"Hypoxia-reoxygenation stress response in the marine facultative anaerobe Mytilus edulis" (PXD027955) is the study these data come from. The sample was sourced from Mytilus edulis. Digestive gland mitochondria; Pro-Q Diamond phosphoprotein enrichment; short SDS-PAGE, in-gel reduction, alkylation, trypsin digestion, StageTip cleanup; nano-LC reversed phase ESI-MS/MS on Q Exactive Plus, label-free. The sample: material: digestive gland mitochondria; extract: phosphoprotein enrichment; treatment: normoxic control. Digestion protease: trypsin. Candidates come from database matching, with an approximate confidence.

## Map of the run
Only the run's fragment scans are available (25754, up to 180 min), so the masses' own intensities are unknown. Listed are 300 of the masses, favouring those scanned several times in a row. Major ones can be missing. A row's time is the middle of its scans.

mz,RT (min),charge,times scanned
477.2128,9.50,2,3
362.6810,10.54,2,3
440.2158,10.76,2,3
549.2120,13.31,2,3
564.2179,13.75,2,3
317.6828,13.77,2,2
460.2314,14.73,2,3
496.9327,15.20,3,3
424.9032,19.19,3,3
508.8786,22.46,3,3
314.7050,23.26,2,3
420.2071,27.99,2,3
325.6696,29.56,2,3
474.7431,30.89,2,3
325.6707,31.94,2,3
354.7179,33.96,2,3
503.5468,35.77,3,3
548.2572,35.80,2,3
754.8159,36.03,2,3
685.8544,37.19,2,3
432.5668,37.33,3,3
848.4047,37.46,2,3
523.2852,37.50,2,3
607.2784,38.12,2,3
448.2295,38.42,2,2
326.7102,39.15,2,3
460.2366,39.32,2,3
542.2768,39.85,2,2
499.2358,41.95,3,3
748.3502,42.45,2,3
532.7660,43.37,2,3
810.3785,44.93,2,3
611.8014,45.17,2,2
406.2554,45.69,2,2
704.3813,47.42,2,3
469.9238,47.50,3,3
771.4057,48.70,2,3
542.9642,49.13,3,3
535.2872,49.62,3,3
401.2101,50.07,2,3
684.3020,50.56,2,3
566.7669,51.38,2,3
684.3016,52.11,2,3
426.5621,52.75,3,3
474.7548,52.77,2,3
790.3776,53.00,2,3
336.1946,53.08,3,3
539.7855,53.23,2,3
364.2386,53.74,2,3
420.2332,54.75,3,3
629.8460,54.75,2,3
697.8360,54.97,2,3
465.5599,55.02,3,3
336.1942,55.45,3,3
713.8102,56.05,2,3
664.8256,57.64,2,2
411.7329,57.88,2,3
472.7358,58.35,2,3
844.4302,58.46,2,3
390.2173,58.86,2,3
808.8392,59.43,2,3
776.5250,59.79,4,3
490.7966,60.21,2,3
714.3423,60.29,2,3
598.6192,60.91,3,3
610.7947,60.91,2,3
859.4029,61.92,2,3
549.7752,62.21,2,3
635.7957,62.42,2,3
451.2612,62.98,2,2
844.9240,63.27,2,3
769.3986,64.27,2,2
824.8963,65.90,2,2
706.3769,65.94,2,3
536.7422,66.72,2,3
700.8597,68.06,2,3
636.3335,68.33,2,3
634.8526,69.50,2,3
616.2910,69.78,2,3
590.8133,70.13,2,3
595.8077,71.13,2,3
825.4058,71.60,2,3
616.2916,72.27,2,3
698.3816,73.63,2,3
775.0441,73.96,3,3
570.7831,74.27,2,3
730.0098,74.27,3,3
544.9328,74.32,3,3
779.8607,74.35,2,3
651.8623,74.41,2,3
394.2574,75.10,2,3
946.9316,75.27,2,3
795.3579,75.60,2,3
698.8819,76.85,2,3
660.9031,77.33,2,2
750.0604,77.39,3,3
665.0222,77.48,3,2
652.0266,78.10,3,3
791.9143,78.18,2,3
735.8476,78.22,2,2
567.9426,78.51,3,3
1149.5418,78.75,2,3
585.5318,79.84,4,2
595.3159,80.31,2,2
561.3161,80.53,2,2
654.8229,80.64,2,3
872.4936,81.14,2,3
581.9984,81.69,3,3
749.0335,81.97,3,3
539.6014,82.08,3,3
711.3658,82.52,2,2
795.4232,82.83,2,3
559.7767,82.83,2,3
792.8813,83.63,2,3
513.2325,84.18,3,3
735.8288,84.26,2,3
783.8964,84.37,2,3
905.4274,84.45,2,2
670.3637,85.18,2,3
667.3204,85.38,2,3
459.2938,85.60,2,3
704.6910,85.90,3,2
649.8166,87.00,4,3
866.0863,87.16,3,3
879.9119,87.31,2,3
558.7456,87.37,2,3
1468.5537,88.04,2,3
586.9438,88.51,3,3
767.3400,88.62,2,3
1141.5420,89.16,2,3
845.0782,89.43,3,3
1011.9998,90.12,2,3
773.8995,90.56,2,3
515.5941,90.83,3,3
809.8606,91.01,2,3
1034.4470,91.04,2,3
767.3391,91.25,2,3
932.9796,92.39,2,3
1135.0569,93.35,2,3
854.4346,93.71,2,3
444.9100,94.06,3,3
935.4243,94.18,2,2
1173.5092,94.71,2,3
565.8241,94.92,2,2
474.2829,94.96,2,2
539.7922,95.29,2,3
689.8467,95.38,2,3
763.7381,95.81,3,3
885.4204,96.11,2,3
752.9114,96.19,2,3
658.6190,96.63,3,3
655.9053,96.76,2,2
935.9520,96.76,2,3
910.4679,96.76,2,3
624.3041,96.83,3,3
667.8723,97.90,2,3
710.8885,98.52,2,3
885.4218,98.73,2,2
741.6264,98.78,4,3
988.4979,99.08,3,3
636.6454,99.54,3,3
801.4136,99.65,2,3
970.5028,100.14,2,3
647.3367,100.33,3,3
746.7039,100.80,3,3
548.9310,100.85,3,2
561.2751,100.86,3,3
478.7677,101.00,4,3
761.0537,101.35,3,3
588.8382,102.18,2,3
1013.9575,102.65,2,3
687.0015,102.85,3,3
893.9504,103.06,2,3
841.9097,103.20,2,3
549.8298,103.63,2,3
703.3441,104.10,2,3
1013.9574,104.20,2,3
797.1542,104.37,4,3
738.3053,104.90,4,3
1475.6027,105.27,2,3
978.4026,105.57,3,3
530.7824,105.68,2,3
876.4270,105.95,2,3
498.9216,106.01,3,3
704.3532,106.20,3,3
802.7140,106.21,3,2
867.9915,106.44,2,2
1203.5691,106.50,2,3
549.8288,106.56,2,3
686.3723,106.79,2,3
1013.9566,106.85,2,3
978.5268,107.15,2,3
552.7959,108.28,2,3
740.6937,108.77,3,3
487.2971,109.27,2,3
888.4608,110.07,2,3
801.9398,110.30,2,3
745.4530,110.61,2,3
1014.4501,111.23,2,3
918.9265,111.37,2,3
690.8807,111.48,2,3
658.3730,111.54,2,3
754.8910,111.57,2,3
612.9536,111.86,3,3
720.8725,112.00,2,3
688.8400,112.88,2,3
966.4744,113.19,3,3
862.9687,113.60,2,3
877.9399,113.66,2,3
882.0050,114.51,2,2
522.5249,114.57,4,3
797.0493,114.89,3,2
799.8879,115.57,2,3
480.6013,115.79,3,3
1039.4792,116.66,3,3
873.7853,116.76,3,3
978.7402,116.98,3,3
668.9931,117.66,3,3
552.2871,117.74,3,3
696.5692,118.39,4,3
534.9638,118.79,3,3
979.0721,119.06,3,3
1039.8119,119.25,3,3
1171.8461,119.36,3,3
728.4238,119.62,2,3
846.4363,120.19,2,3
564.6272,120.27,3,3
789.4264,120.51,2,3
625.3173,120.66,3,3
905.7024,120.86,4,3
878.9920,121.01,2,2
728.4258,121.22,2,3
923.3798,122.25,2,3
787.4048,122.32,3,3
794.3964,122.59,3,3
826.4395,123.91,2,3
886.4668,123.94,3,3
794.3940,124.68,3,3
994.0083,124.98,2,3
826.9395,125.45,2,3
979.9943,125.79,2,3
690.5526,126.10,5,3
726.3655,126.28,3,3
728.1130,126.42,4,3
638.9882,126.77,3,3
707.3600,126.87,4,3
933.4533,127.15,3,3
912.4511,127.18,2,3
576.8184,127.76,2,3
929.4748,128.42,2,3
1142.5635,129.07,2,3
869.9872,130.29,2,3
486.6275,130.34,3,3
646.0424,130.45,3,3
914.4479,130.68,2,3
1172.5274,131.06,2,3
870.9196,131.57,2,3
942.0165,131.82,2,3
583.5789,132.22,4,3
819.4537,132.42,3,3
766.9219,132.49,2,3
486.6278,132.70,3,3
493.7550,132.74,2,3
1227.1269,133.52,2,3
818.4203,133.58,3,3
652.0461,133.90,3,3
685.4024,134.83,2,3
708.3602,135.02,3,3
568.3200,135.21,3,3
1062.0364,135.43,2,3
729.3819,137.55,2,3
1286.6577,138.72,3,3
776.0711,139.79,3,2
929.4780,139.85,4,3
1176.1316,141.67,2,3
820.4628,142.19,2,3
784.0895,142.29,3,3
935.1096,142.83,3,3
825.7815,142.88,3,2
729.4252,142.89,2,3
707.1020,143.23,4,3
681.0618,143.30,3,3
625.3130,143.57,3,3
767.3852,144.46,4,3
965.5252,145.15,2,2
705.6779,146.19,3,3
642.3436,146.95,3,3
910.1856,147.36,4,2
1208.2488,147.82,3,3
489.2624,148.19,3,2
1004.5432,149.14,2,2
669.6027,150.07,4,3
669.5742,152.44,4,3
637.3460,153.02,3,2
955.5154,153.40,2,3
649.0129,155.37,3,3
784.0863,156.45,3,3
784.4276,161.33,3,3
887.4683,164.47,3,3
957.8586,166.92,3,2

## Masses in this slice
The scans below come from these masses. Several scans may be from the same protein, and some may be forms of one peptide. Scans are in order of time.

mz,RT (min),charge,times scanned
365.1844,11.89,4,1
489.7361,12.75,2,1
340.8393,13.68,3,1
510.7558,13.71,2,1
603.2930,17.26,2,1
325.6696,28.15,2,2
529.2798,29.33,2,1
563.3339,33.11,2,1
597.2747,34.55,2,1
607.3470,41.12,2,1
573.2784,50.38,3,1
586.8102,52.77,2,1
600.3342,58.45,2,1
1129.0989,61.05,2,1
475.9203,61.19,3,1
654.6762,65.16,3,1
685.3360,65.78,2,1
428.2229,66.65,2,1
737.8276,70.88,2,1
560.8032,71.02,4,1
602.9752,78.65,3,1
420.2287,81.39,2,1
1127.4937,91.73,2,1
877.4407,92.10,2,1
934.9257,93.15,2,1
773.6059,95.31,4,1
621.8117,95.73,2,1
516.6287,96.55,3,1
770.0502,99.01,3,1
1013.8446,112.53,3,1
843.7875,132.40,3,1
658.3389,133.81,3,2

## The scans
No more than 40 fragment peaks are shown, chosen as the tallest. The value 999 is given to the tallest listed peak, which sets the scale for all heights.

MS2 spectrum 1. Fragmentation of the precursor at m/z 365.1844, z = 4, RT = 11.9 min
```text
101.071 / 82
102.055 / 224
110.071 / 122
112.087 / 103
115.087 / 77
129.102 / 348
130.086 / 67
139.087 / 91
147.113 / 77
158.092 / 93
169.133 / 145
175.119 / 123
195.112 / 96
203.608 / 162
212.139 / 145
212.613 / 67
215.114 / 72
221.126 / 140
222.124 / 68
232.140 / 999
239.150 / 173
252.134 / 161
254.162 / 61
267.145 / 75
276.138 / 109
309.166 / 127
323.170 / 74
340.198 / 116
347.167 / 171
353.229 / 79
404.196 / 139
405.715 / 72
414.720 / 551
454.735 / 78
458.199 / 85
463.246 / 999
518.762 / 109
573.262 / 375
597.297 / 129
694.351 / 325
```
Candidate peptides:
1. M(+15.99)KQEPVRPEDGR (confidence 99%)
Marked peaks: 175.119: y1 | 232.140: y2 | 347.167: y3 | 573.262: y5 | 414.720: y7++ | 463.246: y8++ | 309.166: y8+++ | 276.138: b2 | 404.196: b3 | 158.092: y1-NH3 | 215.114: y2-NH3 | 458.199: y4-H2O | 405.715: y7-H2O++ | 454.735: y8-NH3++ | 518.762: y9-H2O++ | 212.139: b2-CH4SO | 340.198: b3-CH4SO | 254.162: internal RP | 353.229: internal PVR | 694.351: internal PVRPED | 101.071: immonium Q | 102.055: immonium E | 112.087: immonium R-NH3

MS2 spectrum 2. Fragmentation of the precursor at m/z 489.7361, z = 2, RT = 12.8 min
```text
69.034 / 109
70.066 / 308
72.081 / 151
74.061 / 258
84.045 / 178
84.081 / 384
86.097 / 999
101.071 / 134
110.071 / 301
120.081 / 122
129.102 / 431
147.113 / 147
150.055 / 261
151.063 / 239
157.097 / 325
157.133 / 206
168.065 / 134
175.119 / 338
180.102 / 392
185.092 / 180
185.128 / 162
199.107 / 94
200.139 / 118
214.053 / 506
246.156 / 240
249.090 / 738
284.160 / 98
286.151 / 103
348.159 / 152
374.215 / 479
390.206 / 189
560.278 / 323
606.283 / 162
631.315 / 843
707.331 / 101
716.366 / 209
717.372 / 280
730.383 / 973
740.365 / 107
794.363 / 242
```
Candidate peptides:
1. TM(+15.99)VAADAQR (confidence 99%)
Marked peaks: 175.119: y1 | 374.215: y3 | 560.278: y5 | 631.315: y6 | 730.383: y7 | 249.090: b2 | 348.159: b3 | 286.151: y2-NH3 | 185.092: b2-CH4SO | 284.160: b3-CH4SO | 74.061: a1 | 72.081: immonium V | 84.045: immonium Q-NH3 | 101.071: immonium Q

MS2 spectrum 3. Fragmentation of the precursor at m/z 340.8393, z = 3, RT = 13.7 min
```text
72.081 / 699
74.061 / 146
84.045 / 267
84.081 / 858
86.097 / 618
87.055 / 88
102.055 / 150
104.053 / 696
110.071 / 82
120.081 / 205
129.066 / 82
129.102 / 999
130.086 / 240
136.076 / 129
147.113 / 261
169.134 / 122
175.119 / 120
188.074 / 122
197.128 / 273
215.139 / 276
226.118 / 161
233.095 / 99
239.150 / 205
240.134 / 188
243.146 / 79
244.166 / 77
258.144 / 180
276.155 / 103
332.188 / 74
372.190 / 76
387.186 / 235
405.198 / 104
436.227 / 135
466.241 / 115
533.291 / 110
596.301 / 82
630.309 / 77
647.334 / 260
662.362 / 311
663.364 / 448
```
Candidate peptides:
1. MEINKEEK (confidence 99%)
Marked peaks: 147.113: y1 | 74.061: y1++ | 276.155: y2 | 405.198: y3 | 533.291: y4 | 647.334: y5 | 129.102: y1-H2O | 130.086: y1-NH3 | 258.144: y2-H2O | 387.186: y3-H2O | 630.309: y5-NH3 | 436.227: y7-H2O++ | 233.095: a2 | 372.190: internal NKE | 84.045: immonium E-H2O | 84.081: immonium K-NH3 | 86.097: immonium L/I | 87.055: immonium N | 102.055: immonium E | 104.053: immonium M

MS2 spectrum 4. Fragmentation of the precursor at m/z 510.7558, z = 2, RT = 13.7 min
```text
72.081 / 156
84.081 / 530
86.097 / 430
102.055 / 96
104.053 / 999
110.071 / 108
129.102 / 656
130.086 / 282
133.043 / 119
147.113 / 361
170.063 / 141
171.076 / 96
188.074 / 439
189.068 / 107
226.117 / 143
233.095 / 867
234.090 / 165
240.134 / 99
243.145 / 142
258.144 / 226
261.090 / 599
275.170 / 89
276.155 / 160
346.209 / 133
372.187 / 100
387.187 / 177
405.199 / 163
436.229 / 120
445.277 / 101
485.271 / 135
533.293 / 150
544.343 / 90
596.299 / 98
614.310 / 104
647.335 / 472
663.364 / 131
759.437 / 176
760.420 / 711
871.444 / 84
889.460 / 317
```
The same neutral mass as scan 3, in a different charge state and at about the same time. The peaks in common include scan 3's y1, y2, y3, y4 and y5.
Candidate peptides:
1. MEINKEEK (confidence 99%)
Marked peaks: 147.113: y1 | 276.155: y2 | 405.199: y3 | 533.293: y4 | 647.335: y5 | 760.420: y6 | 889.460: y7 | 261.090: b2 | 129.102: y1-H2O | 130.086: y1-NH3 | 258.144: y2-H2O | 387.187: y3-H2O | 871.444: y7-H2O | 436.229: y7-H2O++ | 233.095: a2 | 243.145: internal NK | 372.187: internal NKE | 485.271: internal EINK | 84.081: immonium K-NH3 | 86.097: immonium L/I | 102.055: immonium E | 104.053: immonium M

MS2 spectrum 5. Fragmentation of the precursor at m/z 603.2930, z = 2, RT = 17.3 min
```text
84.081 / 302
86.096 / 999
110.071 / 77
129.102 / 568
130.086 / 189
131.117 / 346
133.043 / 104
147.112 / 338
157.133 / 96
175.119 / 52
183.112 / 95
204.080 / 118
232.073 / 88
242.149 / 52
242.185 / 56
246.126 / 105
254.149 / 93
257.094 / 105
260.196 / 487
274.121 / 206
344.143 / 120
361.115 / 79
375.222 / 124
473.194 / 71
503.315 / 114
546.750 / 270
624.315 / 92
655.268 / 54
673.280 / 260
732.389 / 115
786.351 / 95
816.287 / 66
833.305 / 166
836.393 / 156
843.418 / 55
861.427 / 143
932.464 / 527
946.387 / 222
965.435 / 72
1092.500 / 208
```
Candidate peptides:
1. IC(+57.02)AENDKDIK (confidence 99%)
Marked peaks: 147.112: y1 | 260.196: y2 | 375.222: y3 | 503.315: y4 | 732.389: y6 | 861.427: y7 | 932.464: y8 | 1092.500: y9 | 546.750: y9++ | 274.121: b2 | 946.387: b8 | 129.102: y1-H2O | 130.086: y1-NH3 | 242.185: y2-H2O | 843.418: y7-H2O | 246.126: a2 | 204.080: internal C(+57.02)A-CO | 232.073: internal C(+57.02)A | 361.115: internal C(+57.02)AE | 473.194: internal NDKD | 84.081: immonium K-NH3 | 86.096: immonium L/I | 133.043: immonium C(cam)

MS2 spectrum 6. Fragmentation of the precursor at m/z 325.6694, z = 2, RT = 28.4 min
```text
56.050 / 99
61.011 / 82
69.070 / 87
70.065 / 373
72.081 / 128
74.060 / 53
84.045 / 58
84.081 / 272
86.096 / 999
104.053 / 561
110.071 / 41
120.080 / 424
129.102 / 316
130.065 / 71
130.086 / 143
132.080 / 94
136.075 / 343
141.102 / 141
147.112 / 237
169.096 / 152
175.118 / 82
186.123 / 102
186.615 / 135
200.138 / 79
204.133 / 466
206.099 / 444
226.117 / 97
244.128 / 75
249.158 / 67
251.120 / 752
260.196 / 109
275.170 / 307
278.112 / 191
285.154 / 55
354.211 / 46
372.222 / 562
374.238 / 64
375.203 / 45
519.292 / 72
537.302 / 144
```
Candidate peptides: not identified

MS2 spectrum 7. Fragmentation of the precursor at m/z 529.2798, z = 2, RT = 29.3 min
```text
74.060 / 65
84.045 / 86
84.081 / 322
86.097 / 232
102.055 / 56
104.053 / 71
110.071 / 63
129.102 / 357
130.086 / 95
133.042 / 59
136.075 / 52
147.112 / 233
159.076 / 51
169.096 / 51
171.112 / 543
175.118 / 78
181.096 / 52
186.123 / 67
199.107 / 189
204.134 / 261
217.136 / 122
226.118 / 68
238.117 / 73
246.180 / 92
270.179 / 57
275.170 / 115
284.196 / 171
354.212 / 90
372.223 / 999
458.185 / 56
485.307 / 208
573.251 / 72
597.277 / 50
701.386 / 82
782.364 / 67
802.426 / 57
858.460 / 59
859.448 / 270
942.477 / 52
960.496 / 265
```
Candidate peptides: no confident match

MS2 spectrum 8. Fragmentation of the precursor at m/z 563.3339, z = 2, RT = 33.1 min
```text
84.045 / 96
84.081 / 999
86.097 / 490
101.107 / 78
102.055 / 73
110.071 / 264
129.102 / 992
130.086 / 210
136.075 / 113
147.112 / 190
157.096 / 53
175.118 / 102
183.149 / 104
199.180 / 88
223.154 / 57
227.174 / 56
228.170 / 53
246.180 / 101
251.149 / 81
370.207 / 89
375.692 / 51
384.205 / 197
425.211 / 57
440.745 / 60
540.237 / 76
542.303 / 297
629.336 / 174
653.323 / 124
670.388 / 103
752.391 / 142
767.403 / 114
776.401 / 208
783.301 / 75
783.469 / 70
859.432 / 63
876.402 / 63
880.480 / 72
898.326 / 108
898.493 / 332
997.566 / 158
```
Candidate peptides: no confident match

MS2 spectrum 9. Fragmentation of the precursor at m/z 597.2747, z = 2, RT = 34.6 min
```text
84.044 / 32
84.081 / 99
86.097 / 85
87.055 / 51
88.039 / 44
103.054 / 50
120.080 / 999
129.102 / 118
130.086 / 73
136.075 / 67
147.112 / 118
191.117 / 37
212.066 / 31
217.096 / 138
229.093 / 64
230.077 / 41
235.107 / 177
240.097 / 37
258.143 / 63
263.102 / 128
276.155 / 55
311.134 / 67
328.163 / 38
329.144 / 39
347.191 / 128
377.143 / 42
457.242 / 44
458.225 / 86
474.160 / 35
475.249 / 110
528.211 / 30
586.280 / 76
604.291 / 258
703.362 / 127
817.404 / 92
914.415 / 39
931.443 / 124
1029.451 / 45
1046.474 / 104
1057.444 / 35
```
Candidate peptides:
1. FDNNVEQAEK (confidence 99%)
Marked peaks: 147.112: y1 | 276.155: y2 | 347.191: y3 | 475.249: y4 | 604.291: y5 | 703.362: y6 | 817.404: y7 | 931.443: y8 | 1046.474: y9 | 263.102: b2 | 377.143: b3 | 129.102: y1-H2O | 130.086: y1-NH3 | 258.143: y2-H2O | 457.242: y4-H2O | 458.225: y4-NH3 | 586.280: y5-H2O | 914.415: y8-NH3 | 1029.451: y9-NH3 | 474.160: b4-NH3 | 235.107: a2 | 229.093: internal NN | 230.077: internal DN | 311.134: internal EQA-H2O | 328.163: internal NNV | 329.144: internal EQA | 84.044: immonium E-H2O | 84.081: immonium K-NH3 | 87.055: immonium N | 88.039: immonium D | 120.080: immonium F

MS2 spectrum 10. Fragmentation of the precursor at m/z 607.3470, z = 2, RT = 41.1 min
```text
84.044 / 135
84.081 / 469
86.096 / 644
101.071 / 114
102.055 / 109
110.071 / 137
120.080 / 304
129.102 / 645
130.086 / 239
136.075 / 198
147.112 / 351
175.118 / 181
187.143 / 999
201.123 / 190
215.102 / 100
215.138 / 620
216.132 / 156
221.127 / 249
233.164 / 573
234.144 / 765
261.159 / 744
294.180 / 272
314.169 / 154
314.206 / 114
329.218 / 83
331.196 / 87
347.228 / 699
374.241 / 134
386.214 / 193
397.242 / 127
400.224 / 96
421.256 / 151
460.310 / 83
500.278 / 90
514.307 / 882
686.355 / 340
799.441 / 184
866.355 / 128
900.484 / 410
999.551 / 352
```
Candidate peptides:
1. TIVTIGDPNRK (confidence 99%)
Marked peaks: 147.112: y1 | 514.307: y4 | 686.355: y6 | 799.441: y7 | 400.224: y7++ | 900.484: y8 | 999.551: y9 | 500.278: y9++ | 215.138: b2 | 314.206: b3 | 129.102: y1-H2O | 130.086: y1-NH3 | 397.242: b4-H2O | 187.143: a2 | 201.123: internal VT | 84.081: immonium K-NH3 | 86.096: immonium L/I

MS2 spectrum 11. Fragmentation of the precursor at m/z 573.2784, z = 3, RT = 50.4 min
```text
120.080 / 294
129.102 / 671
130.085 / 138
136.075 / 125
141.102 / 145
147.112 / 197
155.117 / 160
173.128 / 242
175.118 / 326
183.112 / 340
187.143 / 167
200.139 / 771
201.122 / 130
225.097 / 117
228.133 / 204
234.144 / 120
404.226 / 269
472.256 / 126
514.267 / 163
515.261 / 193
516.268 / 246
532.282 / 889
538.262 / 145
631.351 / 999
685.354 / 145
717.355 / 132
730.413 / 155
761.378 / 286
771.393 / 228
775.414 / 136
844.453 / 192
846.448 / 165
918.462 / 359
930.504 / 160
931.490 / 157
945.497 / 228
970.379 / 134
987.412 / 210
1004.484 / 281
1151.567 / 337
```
Candidate peptides:
1. NLNSHFC(+57.02)NVVQTQR via the M+1 peak (confidence 99%)
Marked peaks: 175.118: y1 | 404.226: y3 | 532.282: y4 | 631.351: y5 | 730.413: y6 | 844.453: y7 | 1004.484: y8 | 1151.567: y9 | 228.133: b2 | 987.412: b8 | 514.267: y4-H2O | 515.261: y4-NH3 | 970.379: b8-NH3 | 200.139: a2 | 225.097: internal SH | 120.080: immonium F | 516.268: y4-NH3 isotope

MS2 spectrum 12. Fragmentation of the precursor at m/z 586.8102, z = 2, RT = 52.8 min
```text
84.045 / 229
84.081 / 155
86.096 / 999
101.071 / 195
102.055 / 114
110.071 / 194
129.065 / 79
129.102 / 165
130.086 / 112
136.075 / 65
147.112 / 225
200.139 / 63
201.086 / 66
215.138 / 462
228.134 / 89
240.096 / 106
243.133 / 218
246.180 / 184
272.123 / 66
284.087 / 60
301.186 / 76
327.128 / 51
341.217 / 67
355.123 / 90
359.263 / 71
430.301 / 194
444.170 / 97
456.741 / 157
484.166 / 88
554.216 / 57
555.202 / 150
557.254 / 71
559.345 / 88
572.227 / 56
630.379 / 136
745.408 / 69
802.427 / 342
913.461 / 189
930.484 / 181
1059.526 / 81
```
Candidate peptides:
1. IEQGDAEAIVK (confidence 99%)
Marked peaks: 147.112: y1 | 246.180: y2 | 359.263: y3 | 430.301: y4 | 559.345: y5 | 630.379: y6 | 745.408: y7 | 802.427: y8 | 930.484: y9 | 1059.526: y10 | 243.133: b2 | 129.102: y1-H2O | 130.086: y1-NH3 | 913.461: y9-NH3 | 456.741: y9-H2O++ | 215.138: a2 | 201.086: internal AE | 272.123: internal AEA | 84.045: immonium E-H2O | 84.081: immonium K-NH3 | 86.096: immonium L/I | 101.071: immonium Q | 102.055: immonium E

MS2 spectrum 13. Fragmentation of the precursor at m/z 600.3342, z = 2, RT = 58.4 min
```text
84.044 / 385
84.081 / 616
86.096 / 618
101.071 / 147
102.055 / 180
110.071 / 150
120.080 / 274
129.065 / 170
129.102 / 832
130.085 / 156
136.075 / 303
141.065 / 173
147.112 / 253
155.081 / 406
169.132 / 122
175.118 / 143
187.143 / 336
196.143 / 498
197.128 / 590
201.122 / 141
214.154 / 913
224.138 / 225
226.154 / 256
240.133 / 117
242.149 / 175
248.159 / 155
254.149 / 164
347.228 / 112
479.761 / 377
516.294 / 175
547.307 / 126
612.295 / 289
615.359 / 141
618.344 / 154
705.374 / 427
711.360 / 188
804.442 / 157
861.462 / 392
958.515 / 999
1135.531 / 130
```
Candidate peptides:
1. QLPGVSAAEVTK (confidence 99%)
Marked peaks: 147.112: y1 | 248.159: y2 | 347.228: y3 | 547.307: y5 | 618.344: y6 | 705.374: y7 | 804.442: y8 | 861.462: y9 | 958.515: y10 | 479.761: y10++ | 242.149: b2 | 129.102: y1-H2O | 130.085: y1-NH3 | 224.138: b2-H2O | 101.071: a1 | 214.154: a2 | 155.081: internal PG | 201.122: internal VT | 254.149: internal PGV | 84.044: immonium E-H2O | 84.081: immonium K-NH3 | 86.096: immonium L/I | 102.055: immonium E

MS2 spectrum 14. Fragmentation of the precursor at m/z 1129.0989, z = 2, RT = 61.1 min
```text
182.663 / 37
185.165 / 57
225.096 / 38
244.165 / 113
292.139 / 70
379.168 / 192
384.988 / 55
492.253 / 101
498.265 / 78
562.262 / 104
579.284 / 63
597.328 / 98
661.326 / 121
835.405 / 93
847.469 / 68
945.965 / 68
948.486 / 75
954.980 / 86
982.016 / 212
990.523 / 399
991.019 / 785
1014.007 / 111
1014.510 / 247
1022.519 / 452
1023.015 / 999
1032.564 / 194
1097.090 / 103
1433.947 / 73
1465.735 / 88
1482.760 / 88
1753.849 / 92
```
Candidate peptides:
1. VIPGHSLSQQLGQHIVGM(+15.99)NPK via the M+1 peak (confidence 90%)
Marked peaks: 244.165: y2 | 562.262: y5 | 661.326: y6 | 1465.735: y13 | 1022.519: y19++ | 1482.760: b14 | 498.265: y5-CH4SO | 597.328: y6-CH4SO | 847.469: y8-CH4SO | 1014.007: y19-NH3++ | 185.165: a2 | 292.139: internal PGH | 379.168: internal PGHS | 492.253: internal PGHSL | 579.284: internal PGHSLS | 1014.510: y19-NH3++ isotope | 1023.015: y19++ isotope

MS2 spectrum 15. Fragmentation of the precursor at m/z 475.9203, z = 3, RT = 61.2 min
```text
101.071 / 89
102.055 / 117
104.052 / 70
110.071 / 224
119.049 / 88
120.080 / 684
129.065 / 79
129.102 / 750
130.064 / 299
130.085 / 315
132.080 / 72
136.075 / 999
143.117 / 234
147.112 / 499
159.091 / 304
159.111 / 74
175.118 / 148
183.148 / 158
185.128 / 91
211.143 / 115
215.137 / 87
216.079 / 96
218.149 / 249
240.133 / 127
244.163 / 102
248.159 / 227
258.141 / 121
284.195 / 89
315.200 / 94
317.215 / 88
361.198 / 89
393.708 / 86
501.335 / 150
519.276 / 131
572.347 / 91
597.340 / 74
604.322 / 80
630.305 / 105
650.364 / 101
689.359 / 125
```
Candidate peptides:
1. KDHGDWSVALVAK (confidence 90%)
Marked peaks: 147.112: y1 | 218.149: y2 | 317.215: y3 | 159.111: y3++ | 501.335: y5 | 129.102: y1-H2O | 130.085: y1-NH3 | 240.133: internal SVA-H2O | 258.141: internal SVA | 284.195: internal VAL | 110.071: immonium H | 159.091: immonium W

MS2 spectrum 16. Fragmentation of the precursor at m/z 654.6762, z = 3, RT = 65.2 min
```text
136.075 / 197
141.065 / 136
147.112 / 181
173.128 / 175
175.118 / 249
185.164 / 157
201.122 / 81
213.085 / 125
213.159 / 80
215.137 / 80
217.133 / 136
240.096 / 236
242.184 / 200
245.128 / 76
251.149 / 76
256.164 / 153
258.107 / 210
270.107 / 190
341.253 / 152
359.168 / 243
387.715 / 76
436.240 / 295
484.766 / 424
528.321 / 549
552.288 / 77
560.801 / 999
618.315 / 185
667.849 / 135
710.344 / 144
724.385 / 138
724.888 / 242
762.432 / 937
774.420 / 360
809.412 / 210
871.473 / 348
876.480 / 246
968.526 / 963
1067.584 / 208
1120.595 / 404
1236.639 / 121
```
Candidate peptides:
1. GTEQVIVDPFNPHPQKR (confidence 99%)
Marked peaks: 175.118: y1 | 528.321: y4 | 762.432: y6 | 876.480: y7 | 1120.595: y9 | 560.801: y9++ | 618.315: y10++ | 667.849: y11++ | 724.385: y12++ | 552.288: y9-NH3++ | 141.065: b2-H2O | 270.107: b3-H2O | 185.164: internal VI-CO | 213.085: internal DP | 213.159: internal VI | 217.133: internal PF-CO | 240.096: internal EQ-H2O | 245.128: internal PF | 258.107: internal EQ | 359.168: internal PFN | 724.888: y12++ isotope

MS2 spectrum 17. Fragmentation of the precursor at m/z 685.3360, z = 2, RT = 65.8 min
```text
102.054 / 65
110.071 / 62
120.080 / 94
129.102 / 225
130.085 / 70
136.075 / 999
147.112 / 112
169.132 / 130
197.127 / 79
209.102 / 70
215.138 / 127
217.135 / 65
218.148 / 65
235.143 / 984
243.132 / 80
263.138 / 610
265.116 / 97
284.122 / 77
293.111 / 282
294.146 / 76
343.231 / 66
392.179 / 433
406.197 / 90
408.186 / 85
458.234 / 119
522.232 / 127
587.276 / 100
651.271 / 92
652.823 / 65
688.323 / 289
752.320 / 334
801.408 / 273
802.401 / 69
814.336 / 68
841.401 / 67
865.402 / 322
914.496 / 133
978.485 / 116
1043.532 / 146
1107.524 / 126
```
Candidate peptides:
1. VYEILTENNM(+15.99)K (confidence 99%)
Marked peaks: 147.112: y1 | 294.146: y2 | 408.186: y3 | 522.232: y4 | 651.271: y5 | 752.320: y6 | 865.402: y7 | 978.485: y8 | 1107.524: y9 | 263.138: b2 | 392.179: b3 | 129.102: y1-H2O | 130.085: y1-NH3 | 458.234: y4-CH4SO | 587.276: y5-CH4SO | 688.323: y6-CH4SO | 801.408: y7-CH4SO | 1043.532: y9-CH4SO | 235.143: a2 | 197.127: internal LT-H2O | 215.138: internal LT | 243.132: internal EI | 265.116: internal YE-CO | 293.111: internal YE | 406.197: internal YEI | 102.054: immonium E | 136.075: immonium Y

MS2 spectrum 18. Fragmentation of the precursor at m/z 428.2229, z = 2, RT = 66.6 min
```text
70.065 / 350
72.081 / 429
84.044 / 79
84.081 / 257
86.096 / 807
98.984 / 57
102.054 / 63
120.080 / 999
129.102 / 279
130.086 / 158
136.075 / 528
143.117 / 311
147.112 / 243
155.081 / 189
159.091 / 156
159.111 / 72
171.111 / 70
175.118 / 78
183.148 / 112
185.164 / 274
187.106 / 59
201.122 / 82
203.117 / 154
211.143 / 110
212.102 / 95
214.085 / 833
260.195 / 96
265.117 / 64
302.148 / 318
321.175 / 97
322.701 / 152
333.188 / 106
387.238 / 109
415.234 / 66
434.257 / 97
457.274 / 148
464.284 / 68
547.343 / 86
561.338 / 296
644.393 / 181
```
Candidate peptides:
1. FM(+15.99)PGFLK (confidence 98%)
Marked peaks: 147.112: y1 | 260.195: y2 | 464.284: y4 | 561.338: y5 | 129.102: y1-H2O | 130.086: y1-NH3 | 302.148: internal PGF | 415.234: internal PGFL | 70.065: immonium P | 84.081: immonium K-NH3 | 86.096: immonium L/I | 120.080: immonium F

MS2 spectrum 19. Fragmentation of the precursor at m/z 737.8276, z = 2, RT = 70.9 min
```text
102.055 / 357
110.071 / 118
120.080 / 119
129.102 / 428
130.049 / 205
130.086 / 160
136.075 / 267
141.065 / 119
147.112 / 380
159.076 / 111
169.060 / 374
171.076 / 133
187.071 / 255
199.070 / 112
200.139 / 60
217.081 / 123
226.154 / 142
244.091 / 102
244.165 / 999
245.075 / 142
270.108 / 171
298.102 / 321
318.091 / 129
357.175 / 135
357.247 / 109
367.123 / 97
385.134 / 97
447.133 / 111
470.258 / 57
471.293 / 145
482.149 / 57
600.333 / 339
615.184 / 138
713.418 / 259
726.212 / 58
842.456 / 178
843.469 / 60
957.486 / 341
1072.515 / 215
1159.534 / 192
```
Candidate peptides:
1. EGESDDEIENLPK (confidence 99%)
Marked peaks: 147.112: y1 | 244.165: y2 | 357.247: y3 | 471.293: y4 | 600.333: y5 | 713.418: y6 | 842.456: y7 | 957.486: y8 | 1072.515: y9 | 1159.534: y10 | 187.071: b2 | 129.102: y1-H2O | 130.086: y1-NH3 | 226.154: y2-H2O | 169.060: b2-H2O | 298.102: b3-H2O | 385.134: b4-H2O | 615.184: b6-H2O | 102.055: a1 | 159.076: a2 | 199.070: internal ES-H2O | 217.081: internal ES | 244.091: internal EN | 245.075: internal DE | 318.091: internal SDD | 357.175: internal IEN | 447.133: internal ESDD | 470.258: internal IENL

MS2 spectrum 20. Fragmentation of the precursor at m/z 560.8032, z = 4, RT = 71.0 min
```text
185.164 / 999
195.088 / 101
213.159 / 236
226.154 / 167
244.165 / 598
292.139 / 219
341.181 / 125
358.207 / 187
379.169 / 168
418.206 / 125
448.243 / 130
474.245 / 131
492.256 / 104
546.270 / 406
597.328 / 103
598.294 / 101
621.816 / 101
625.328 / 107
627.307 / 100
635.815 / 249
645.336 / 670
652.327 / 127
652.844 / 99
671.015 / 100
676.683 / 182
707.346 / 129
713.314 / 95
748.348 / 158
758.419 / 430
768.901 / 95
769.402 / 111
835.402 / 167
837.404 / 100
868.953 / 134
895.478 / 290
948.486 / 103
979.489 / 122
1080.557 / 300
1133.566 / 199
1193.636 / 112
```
Candidate peptides:
1. VIPGHSLSQQLGQHIVGMNPK (confidence 99%)
Marked peaks: 244.165: y2 | 358.207: y3 | 546.270: y5 | 645.336: y6 | 758.419: y7 | 895.478: y8 | 448.243: y8++ | 1080.557: y10 | 1193.636: y11 | 597.328: y11++ | 768.901: y14++ | 868.953: y16++ | 625.328: y17+++ | 676.683: y19+++ | 213.159: b2 | 226.154: y2-H2O | 341.181: y3-NH3 | 652.844: y12-NH3++ | 185.164: a2 | 195.088: internal GH | 292.139: internal PGH | 379.169: internal PGHS | 492.256: internal PGHSL | 769.402: y14++ isotope

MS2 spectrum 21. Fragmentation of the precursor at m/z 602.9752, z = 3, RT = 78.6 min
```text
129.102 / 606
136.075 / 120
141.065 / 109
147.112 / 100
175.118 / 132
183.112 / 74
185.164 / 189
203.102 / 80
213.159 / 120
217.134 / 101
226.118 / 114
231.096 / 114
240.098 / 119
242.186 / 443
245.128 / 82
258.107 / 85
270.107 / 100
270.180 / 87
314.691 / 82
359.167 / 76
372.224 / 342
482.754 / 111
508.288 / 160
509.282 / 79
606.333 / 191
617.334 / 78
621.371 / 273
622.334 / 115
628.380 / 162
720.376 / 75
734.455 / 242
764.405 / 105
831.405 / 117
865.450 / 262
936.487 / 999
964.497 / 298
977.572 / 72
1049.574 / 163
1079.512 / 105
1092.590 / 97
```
Candidate peptides:
1. GTEQVIVDPFNPHPQK via the M+1 peak (confidence 80%)
2. GTEQ(+0.98)VIVDPFNPHPQK (confidence 5%)
The 1 Da shift has two readings: isotope or deamidation.
Marked peaks (top candidate): 147.112: y1 | 372.224: y3 | 509.282: y4 | 606.333: y5 | 720.376: y6 | 964.497: y8 | 482.754: y8++ | 129.102: y1-H2O | 141.065: b2-H2O | 270.107: b3-H2O | 359.167: internal PFN

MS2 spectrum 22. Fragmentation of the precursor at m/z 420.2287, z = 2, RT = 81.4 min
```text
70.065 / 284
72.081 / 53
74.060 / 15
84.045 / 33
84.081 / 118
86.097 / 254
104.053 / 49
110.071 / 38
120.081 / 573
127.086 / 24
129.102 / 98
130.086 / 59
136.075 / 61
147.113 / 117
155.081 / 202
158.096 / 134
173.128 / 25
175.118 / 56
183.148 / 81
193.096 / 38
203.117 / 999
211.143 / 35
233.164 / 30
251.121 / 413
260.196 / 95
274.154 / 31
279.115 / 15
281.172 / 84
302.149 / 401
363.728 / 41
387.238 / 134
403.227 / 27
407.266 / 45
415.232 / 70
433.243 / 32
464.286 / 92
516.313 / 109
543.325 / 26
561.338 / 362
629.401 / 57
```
Against scan 18, the neutral mass is about 15.99 Da lighter. The peaks in common include scan 18's y1, y2, y4 and y5.
Candidate peptides:
1. FMPGFLK (confidence 99%)
Marked peaks: 147.113: y1 | 260.196: y2 | 407.266: y3 | 464.286: y4 | 561.338: y5 | 281.172: y5++ | 279.115: b2 | 129.102: y1-H2O | 130.086: y1-NH3 | 251.121: a2 | 127.086: internal PG-CO | 155.081: internal PG | 302.149: internal PGF | 415.232: internal PGFL | 70.065: immonium P | 84.081: immonium K-NH3 | 86.097: immonium L/I | 104.053: immonium M | 120.081: immonium F

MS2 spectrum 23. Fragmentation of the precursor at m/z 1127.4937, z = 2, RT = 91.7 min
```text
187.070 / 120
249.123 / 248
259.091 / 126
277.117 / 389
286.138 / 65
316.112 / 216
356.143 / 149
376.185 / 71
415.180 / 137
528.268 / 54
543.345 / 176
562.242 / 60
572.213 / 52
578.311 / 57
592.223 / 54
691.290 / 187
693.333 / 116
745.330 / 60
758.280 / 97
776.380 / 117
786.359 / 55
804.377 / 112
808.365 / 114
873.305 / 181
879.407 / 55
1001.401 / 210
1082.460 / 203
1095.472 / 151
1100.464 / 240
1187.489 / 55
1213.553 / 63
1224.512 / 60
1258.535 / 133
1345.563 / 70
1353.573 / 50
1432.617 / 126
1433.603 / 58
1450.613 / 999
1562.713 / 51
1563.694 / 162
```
Candidate peptides:
1. FEVGEELPEESEADDKVSASS (confidence 99%)
Marked peaks: 578.311: y6 | 693.333: y7 | 808.365: y8 | 879.407: y9 | 1095.472: y11 | 1224.512: y12 | 1353.573: y13 | 1450.613: y14 | 1563.694: y15 | 277.117: b2 | 376.185: b3 | 562.242: b5 | 691.290: b6 | 804.377: b7 | 1432.617: y14-H2O | 786.359: b7-H2O | 249.123: a2 | 776.380: a7 | 187.070: internal GE | 259.091: internal EE | 286.138: internal EVG | 316.112: internal GEE | 356.143: internal PEE | 415.180: internal EVGE | 572.213: internal PEESE

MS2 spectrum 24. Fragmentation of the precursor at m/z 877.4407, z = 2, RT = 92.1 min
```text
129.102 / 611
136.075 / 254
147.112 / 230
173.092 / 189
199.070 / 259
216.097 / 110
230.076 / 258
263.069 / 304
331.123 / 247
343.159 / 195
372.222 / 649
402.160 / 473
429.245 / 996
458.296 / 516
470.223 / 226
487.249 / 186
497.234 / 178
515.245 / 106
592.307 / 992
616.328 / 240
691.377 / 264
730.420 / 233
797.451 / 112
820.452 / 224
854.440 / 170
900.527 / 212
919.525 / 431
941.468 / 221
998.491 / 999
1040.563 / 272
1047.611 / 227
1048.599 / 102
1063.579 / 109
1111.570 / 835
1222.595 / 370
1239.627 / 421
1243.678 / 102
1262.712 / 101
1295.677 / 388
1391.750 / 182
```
Candidate peptides:
1. ATNDLQLGSYVYGPAGK (confidence 99%)
Marked peaks: 147.112: y1 | 372.222: y4 | 429.245: y5 | 592.307: y6 | 691.377: y7 | 854.440: y8 | 941.468: y9 | 998.491: y10 | 1111.570: y11 | 1239.627: y12 | 173.092: b2 | 402.160: b4 | 515.245: b5 | 129.102: y1-H2O | 1222.595: y12-NH3 | 497.234: b5-H2O | 487.249: a5 | 216.097: internal TN | 230.076: internal ND | 331.123: internal TND | 343.159: internal NDL | 136.075: immonium Y

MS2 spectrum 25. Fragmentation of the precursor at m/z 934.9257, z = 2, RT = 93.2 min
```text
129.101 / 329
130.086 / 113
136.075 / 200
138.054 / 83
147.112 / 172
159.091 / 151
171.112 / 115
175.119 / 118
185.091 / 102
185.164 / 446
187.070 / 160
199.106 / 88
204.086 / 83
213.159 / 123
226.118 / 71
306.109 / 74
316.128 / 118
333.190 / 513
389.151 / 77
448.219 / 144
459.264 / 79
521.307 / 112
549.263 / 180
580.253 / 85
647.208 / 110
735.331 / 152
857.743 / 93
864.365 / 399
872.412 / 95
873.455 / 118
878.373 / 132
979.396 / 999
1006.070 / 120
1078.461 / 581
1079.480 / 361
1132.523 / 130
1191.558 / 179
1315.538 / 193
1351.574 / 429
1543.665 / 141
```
Candidate peptides:
1. VLGTM(+15.99)C(+57.02)LVDEGETDWK (confidence 99%)
Marked peaks: 147.112: y1 | 333.190: y2 | 448.219: y3 | 549.263: y4 | 735.331: y6 | 864.365: y7 | 979.396: y8 | 1078.461: y9 | 1351.574: y11 | 213.159: b2 | 129.101: y1-H2O | 130.086: y1-NH3 | 185.164: a2 | 171.112: internal LG | 187.070: internal EG | 306.109: internal GTM(+15.99) | 159.091: immonium W

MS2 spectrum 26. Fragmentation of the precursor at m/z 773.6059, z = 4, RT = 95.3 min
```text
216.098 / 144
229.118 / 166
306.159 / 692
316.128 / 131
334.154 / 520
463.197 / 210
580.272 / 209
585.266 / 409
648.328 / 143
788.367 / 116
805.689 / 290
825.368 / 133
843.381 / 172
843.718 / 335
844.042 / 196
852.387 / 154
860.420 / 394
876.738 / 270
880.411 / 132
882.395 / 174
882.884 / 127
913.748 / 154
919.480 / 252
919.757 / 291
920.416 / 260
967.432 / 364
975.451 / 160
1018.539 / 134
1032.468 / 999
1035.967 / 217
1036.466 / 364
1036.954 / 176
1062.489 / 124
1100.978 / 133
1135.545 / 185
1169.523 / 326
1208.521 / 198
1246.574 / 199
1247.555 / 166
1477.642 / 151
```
Candidate peptides:
1. FWEVISQEHGIDATGSYHGDNSNQLER via the M+2 peak (confidence 85%)
2. FWEVISQ(+0.98)EHGIDATGSYHGDNSNQLER via the M+1 peak (confidence 5%)
The 1 Da shift has two readings: isotope or deamidation.
Marked peaks (top candidate): 860.420: y7 | 975.451: y8 | 1032.468: y9 | 1169.523: y10 | 585.266: y10++ | 967.432: y18++ | 1035.967: y19++ | 805.689: y22+++ | 843.381: y23+++ | 334.154: b2 | 463.197: b3 | 306.159: a2 | 216.098: internal SQ | 229.118: internal EV | 316.128: internal WE | 843.718: y23+++ isotope | 1036.466: y19++ isotope

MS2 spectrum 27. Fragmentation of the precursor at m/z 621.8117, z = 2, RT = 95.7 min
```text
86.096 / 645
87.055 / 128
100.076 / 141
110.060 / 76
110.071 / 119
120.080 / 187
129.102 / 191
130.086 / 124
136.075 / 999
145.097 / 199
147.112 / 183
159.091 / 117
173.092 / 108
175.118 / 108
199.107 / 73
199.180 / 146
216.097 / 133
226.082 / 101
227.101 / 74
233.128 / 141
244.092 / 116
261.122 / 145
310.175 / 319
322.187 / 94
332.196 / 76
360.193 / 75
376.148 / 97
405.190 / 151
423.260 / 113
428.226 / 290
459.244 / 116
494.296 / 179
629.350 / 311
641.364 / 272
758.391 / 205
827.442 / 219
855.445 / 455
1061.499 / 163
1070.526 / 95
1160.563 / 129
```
Candidate peptides:
1. ATNEWFAIYK (confidence 99%)
Marked peaks: 147.112: y1 | 310.175: y2 | 423.260: y3 | 494.296: y4 | 641.364: y5 | 827.442: y6 | 1070.526: y8 | 173.092: b2 | 129.102: y1-H2O | 130.086: y1-NH3 | 145.097: a2 | 216.097: internal TN | 226.082: internal NE-H2O | 244.092: internal NE | 332.196: internal FAI | 405.190: internal WFA | 86.096: immonium L/I | 87.055: immonium N | 120.080: immonium F | 136.075: immonium Y | 159.091: immonium W

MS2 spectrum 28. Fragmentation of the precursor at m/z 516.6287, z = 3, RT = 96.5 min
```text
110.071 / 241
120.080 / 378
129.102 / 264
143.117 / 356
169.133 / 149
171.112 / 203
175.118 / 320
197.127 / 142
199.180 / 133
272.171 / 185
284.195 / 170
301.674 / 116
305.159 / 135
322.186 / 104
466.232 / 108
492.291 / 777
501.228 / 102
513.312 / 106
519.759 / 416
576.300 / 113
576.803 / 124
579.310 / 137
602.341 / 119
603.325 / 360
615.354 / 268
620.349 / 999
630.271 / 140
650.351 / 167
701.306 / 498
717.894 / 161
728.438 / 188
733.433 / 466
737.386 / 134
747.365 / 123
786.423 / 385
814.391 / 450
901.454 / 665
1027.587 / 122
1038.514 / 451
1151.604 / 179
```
Candidate peptides:
1. LGLLLHDC(+57.02)LQIPR (confidence 99%)
Marked peaks: 175.118: y1 | 272.171: y2 | 513.312: y4 | 786.423: y6 | 901.454: y7 | 1038.514: y8 | 519.759: y8++ | 1151.604: y9 | 576.300: y9++ | 717.894: y12++ | 171.112: b2 | 284.195: b3 | 143.117: a2 | 110.071: immonium H | 576.803: y9++ isotope
Looks chimeric with: KQEDEAIIQGLFR [z=3] - 322.186: y2 | 492.291: y4 | 501.228: b4 | 620.349: y5 | 630.271: b5 | 701.306: b6 | 733.433: y6 | 814.391: b7

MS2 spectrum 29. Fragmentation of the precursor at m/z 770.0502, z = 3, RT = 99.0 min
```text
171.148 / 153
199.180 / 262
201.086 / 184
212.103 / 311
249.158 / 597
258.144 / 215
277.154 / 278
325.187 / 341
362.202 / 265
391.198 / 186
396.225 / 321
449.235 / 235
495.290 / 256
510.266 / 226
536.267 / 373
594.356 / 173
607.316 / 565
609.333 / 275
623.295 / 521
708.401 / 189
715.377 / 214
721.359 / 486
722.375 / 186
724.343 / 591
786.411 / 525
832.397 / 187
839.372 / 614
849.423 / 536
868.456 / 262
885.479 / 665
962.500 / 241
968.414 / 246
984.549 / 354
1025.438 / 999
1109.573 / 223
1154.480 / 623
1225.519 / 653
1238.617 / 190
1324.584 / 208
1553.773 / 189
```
Candidate peptides:
1. YINPNLAVVVAEGEDTSSSSQK (confidence 99%)
Marked peaks: 362.202: y3 | 449.235: y4 | 536.267: y5 | 623.295: y6 | 724.343: y7 | 839.372: y8 | 968.414: y9 | 1025.438: y10 | 1154.480: y11 | 1225.519: y12 | 1324.584: y13 | 277.154: b2 | 391.198: b3 | 715.377: b6 | 786.411: b7 | 885.479: b8 | 984.549: b9 | 258.144: y2-NH3 | 868.456: b8-NH3 | 249.158: a2 | 201.086: internal AE | 212.103: internal NP | 325.187: internal INP | 396.225: internal PNLA | 495.290: internal PNLAV | 594.356: internal PNLAVV

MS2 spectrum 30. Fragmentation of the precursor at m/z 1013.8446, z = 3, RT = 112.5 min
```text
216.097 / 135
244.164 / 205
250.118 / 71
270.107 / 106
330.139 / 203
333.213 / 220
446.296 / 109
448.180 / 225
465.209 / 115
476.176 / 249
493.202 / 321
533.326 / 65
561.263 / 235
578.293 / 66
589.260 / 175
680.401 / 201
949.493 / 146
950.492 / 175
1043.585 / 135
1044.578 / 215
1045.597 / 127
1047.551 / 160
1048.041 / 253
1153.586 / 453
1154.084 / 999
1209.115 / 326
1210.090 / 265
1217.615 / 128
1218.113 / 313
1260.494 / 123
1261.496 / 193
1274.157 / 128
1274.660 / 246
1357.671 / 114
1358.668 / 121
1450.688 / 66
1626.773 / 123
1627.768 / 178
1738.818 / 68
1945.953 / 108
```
Candidate peptides:
1. SGANYIQPDGAFLVRPSETSPGDFSISVK (confidence 90%)
Marked peaks: 333.213: y3 | 446.296: y4 | 533.326: y5 | 680.401: y6 | 949.493: y9 | 1450.688: y14 | 1047.551: y20++ | 1153.586: y22++ | 1217.615: y23++ | 1274.157: y24++ | 216.097: b3 | 330.139: b4 | 493.202: b5 | 1209.115: y23-NH3++ | 476.176: b5-NH3 | 589.260: b6-NH3 | 465.209: a5 | 270.107: internal PDG | 950.492: y9 isotope | 1154.084: y22++ isotope | 1218.113: y23++ isotope | 1274.660: y24++ isotope

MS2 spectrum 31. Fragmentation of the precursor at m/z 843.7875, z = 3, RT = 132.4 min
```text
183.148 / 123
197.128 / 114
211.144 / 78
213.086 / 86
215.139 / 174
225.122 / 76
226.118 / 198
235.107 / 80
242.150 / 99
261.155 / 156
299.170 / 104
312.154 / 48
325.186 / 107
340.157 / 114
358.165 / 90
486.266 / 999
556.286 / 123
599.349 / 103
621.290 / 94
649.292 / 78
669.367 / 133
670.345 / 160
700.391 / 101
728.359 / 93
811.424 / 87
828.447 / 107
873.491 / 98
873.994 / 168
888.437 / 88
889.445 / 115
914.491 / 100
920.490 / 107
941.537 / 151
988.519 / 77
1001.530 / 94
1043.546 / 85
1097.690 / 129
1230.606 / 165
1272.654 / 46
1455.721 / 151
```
Candidate peptides:
1. LGQWAIGYVTAEGQILQTIPQNK via the M+1 peak (confidence 95%)
Marked peaks: 261.155: y2 | 486.266: y4 | 599.349: y5 | 700.391: y6 | 828.447: y7 | 941.537: y8 | 299.170: b3 | 556.286: b5 | 669.367: b6 | 889.445: b8 | 988.519: b9 | 811.424: y7-NH3 | 183.148: internal IP-CO | 197.128: internal TI-H2O | 211.144: internal IP | 215.139: internal TI | 226.118: internal PQ | 242.150: internal QI | 340.157: internal PQN

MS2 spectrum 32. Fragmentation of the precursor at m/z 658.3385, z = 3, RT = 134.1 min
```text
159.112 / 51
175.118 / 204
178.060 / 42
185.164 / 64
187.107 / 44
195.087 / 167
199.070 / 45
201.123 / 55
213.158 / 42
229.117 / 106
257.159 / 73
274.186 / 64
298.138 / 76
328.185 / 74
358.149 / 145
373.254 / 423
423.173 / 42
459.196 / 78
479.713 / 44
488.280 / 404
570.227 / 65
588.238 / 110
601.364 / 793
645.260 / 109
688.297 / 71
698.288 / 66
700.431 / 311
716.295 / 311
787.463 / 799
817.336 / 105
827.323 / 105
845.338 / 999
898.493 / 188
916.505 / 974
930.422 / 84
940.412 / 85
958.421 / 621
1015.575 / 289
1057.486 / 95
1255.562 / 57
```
Candidate peptides:
1. GHYTEGAELVESVIDVVR (confidence 50%)
2. GHYTEGAELVESVLDVVR (confidence 50%)
The sequence fits with Ile and with Leu.
Marked peaks (top candidate): 175.118: y1 | 274.186: y2 | 373.254: y3 | 488.280: y4 | 601.364: y5 | 700.431: y6 | 787.463: y7 | 916.505: y8 | 1015.575: y9 | 195.087: b2 | 358.149: b3 | 459.196: b4 | 588.238: b5 | 645.260: b6 | 716.295: b7 | 845.338: b8 | 423.173: b8++ | 958.421: b9 | 479.713: b9++ | 1057.486: b10 | 257.159: y2-NH3 | 898.493: y8-H2O | 570.227: b5-H2O | 698.288: b7-H2O | 827.323: b8-H2O | 940.412: b9-H2O | 1255.562: b12-H2O | 688.297: a7 | 930.422: a9 | 159.112: internal SV-CO | 185.164: internal LV-CO | 187.107: internal SV | 201.123: internal VE-CO | 213.158: internal LV | 229.117: internal VE | 328.185: internal VID

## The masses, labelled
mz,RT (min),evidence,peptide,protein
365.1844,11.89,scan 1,M(+15.99)KQEPVRPEDGR,RHOA (A0A8S3U317)
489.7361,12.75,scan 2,TM(+15.99)VAADAQR,"Dystrophin, isoforms A/C/F/G/H,Dystrophin-related protein 2,Utrophin,Dystrophin,Dystrophin, isoform E,Dystrophin, isoform B,Dystrophin, isoform D (A0A8S3QP07)"
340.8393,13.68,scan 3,MEINKEEK,Inorganic pyrophosphatase (A0A8S3TC42)
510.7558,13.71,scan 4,MEINKEEK,Inorganic pyrophosphatase (A0A8S3TC42)
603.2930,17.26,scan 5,IC(+57.02)AENDKDIK,E3 ubiquitin-protein ligase CBL (A0A8S3QJ78)
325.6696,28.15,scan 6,unknown,-
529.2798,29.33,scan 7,unknown,-
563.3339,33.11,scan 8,unknown,-
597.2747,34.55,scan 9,FDNNVEQAEK,"Elongation factor Ts, mitochondrial (A0A8S3U5U0)"
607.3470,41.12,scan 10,TIVTIGDPNRK,non-specific serine/threonine protein kinase (A0A8S3VL10)
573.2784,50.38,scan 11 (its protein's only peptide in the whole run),NLNSHFC(+57.02)NVVQTQR via the M+1 peak,ARFIP (A0A8S3TXL7) (rests on one peptide)
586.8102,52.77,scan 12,IEQGDAEAIVK,Inorganic pyrophosphatase (A0A8S3TC42)
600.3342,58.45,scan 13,QLPGVSAAEVTK,EMC1 (A0A8S3RR53)
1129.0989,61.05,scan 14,VIPGHSLSQQLGQHIVGM(+15.99)NPK via the M+1 peak,"Elongation factor Ts, mitochondrial (A0A8S3U5U0)"
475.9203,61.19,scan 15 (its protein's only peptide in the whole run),KDHGDWSVALVAK,HMGB2 (A0A8S3TQD7) (rests on one peptide)
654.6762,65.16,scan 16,GTEQVIVDPFNPHPQKR,E3 ubiquitin-protein ligase CBL (A0A8S3QJ78)
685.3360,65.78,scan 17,VYEILTENNM(+15.99)K,"Elongation factor Ts, mitochondrial (A0A8S3U5U0)"
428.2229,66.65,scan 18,FM(+15.99)PGFLK,Inorganic pyrophosphatase (A0A8S3TC42)
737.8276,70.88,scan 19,EGESDDEIENLPK,"Elongation factor Ts, mitochondrial (A0A8S3U5U0)"
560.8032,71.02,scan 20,VIPGHSLSQQLGQHIVGMNPK,"Elongation factor Ts, mitochondrial (A0A8S3U5U0)"
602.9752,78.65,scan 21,GTEQVIVDPFNPHPQK via the M+1 peak (uncertain),E3 ubiquitin-protein ligase CBL (A0A8S3QJ78)
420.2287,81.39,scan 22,FMPGFLK,Inorganic pyrophosphatase (A0A8S3TC42)
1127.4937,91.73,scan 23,FEVGEELPEESEADDKVSASS,"Elongation factor Ts, mitochondrial (A0A8S3U5U0)"
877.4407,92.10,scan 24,ATNDLQLGSYVYGPAGK,"Elongation factor Ts, mitochondrial (A0A8S3U5U0)"
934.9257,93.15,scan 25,VLGTM(+15.99)C(+57.02)LVDEGETDWK,Inorganic pyrophosphatase (A0A8S3TC42)
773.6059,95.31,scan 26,FWEVISQEHGIDATGSYHGDNSNQLER via the M+2 peak,Tubulin beta chain (A0A8S3QAI2)
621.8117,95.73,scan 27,ATNEWFAIYK,Inorganic pyrophosphatase (A0A8S3TC42)
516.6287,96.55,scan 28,LGLLLHDC(+57.02)LQIPR,"Dystrophin, isoforms A/C/F/G/H,Dystrophin-related protein 2,Utrophin,Dystrophin,Dystrophin, isoform E,Dystrophin, isoform B,Dystrophin, isoform D (A0A8S3QP07)"
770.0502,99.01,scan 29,YINPNLAVVVAEGEDTSSSSQK,EMC1 (A0A8S3RR53)
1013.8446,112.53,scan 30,SGANYIQPDGAFLVRPSETSPGDFSISVK,GRB2 (A0A8S3UXG3)
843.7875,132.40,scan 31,LGQWAIGYVTAEGQILQTIPQNK via the M+1 peak,E3 ubiquitin-protein ligase CBL (A0A8S3QJ78)
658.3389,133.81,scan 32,GHYTEGAELVESVIDVVR (I or L uncertain),Tubulin beta chain (A0A8S3QAI2)

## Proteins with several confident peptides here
- Scans 2 and 28: 2 peptides of Dystrophin, isoforms A/C/F/G/H,Dystrophin-related protein 2,Utrophin,Dystrophin,Dystrophin, isoform E,Dystrophin, isoform B,Dystrophin, isoform D (MEDL_12106, A0A8S3QP07). These scans cover residues 43-51 and 477-489 of its 930 residues.
- Scans 3, 4, 12, 18, 22, 25 and 27: 5 peptides of Inorganic pyrophosphatase (MEDL_43869, A0A8S3TC42). These scans cover residues 75-82, 157-172, 195-211 and 271-281 of its 304 residues.
- Scans 5, 16, 21 and 31: 4 peptides of E3 ubiquitin-protein ligase CBL (MEDL_9530, A0A8S3QJ78). These scans cover residues 84-106, 167-176 and 209-225 of its 528 residues.
- Scans 9, 14, 17, 19, 20, 23 and 24: 6 peptides of Elongation factor Ts, mitochondrial (MEDL_53439, A0A8S3U5U0). These scans cover residues 662-671, 793-809, 836-856, 901-913, 935-945 and 952-972 of its 972 residues.
- Scans 13 and 29: 2 peptides of EMC1 (MEDL_25036, A0A8S3RR53). These scans cover residues 270-281 and 692-713 of its 1463 residues.
- Scans 26 and 32: 2 peptides of Tubulin beta chain (MEDL_7407, A0A8S3QAI2). These scans cover residues 20-46 and 104-121 of its 449 residues.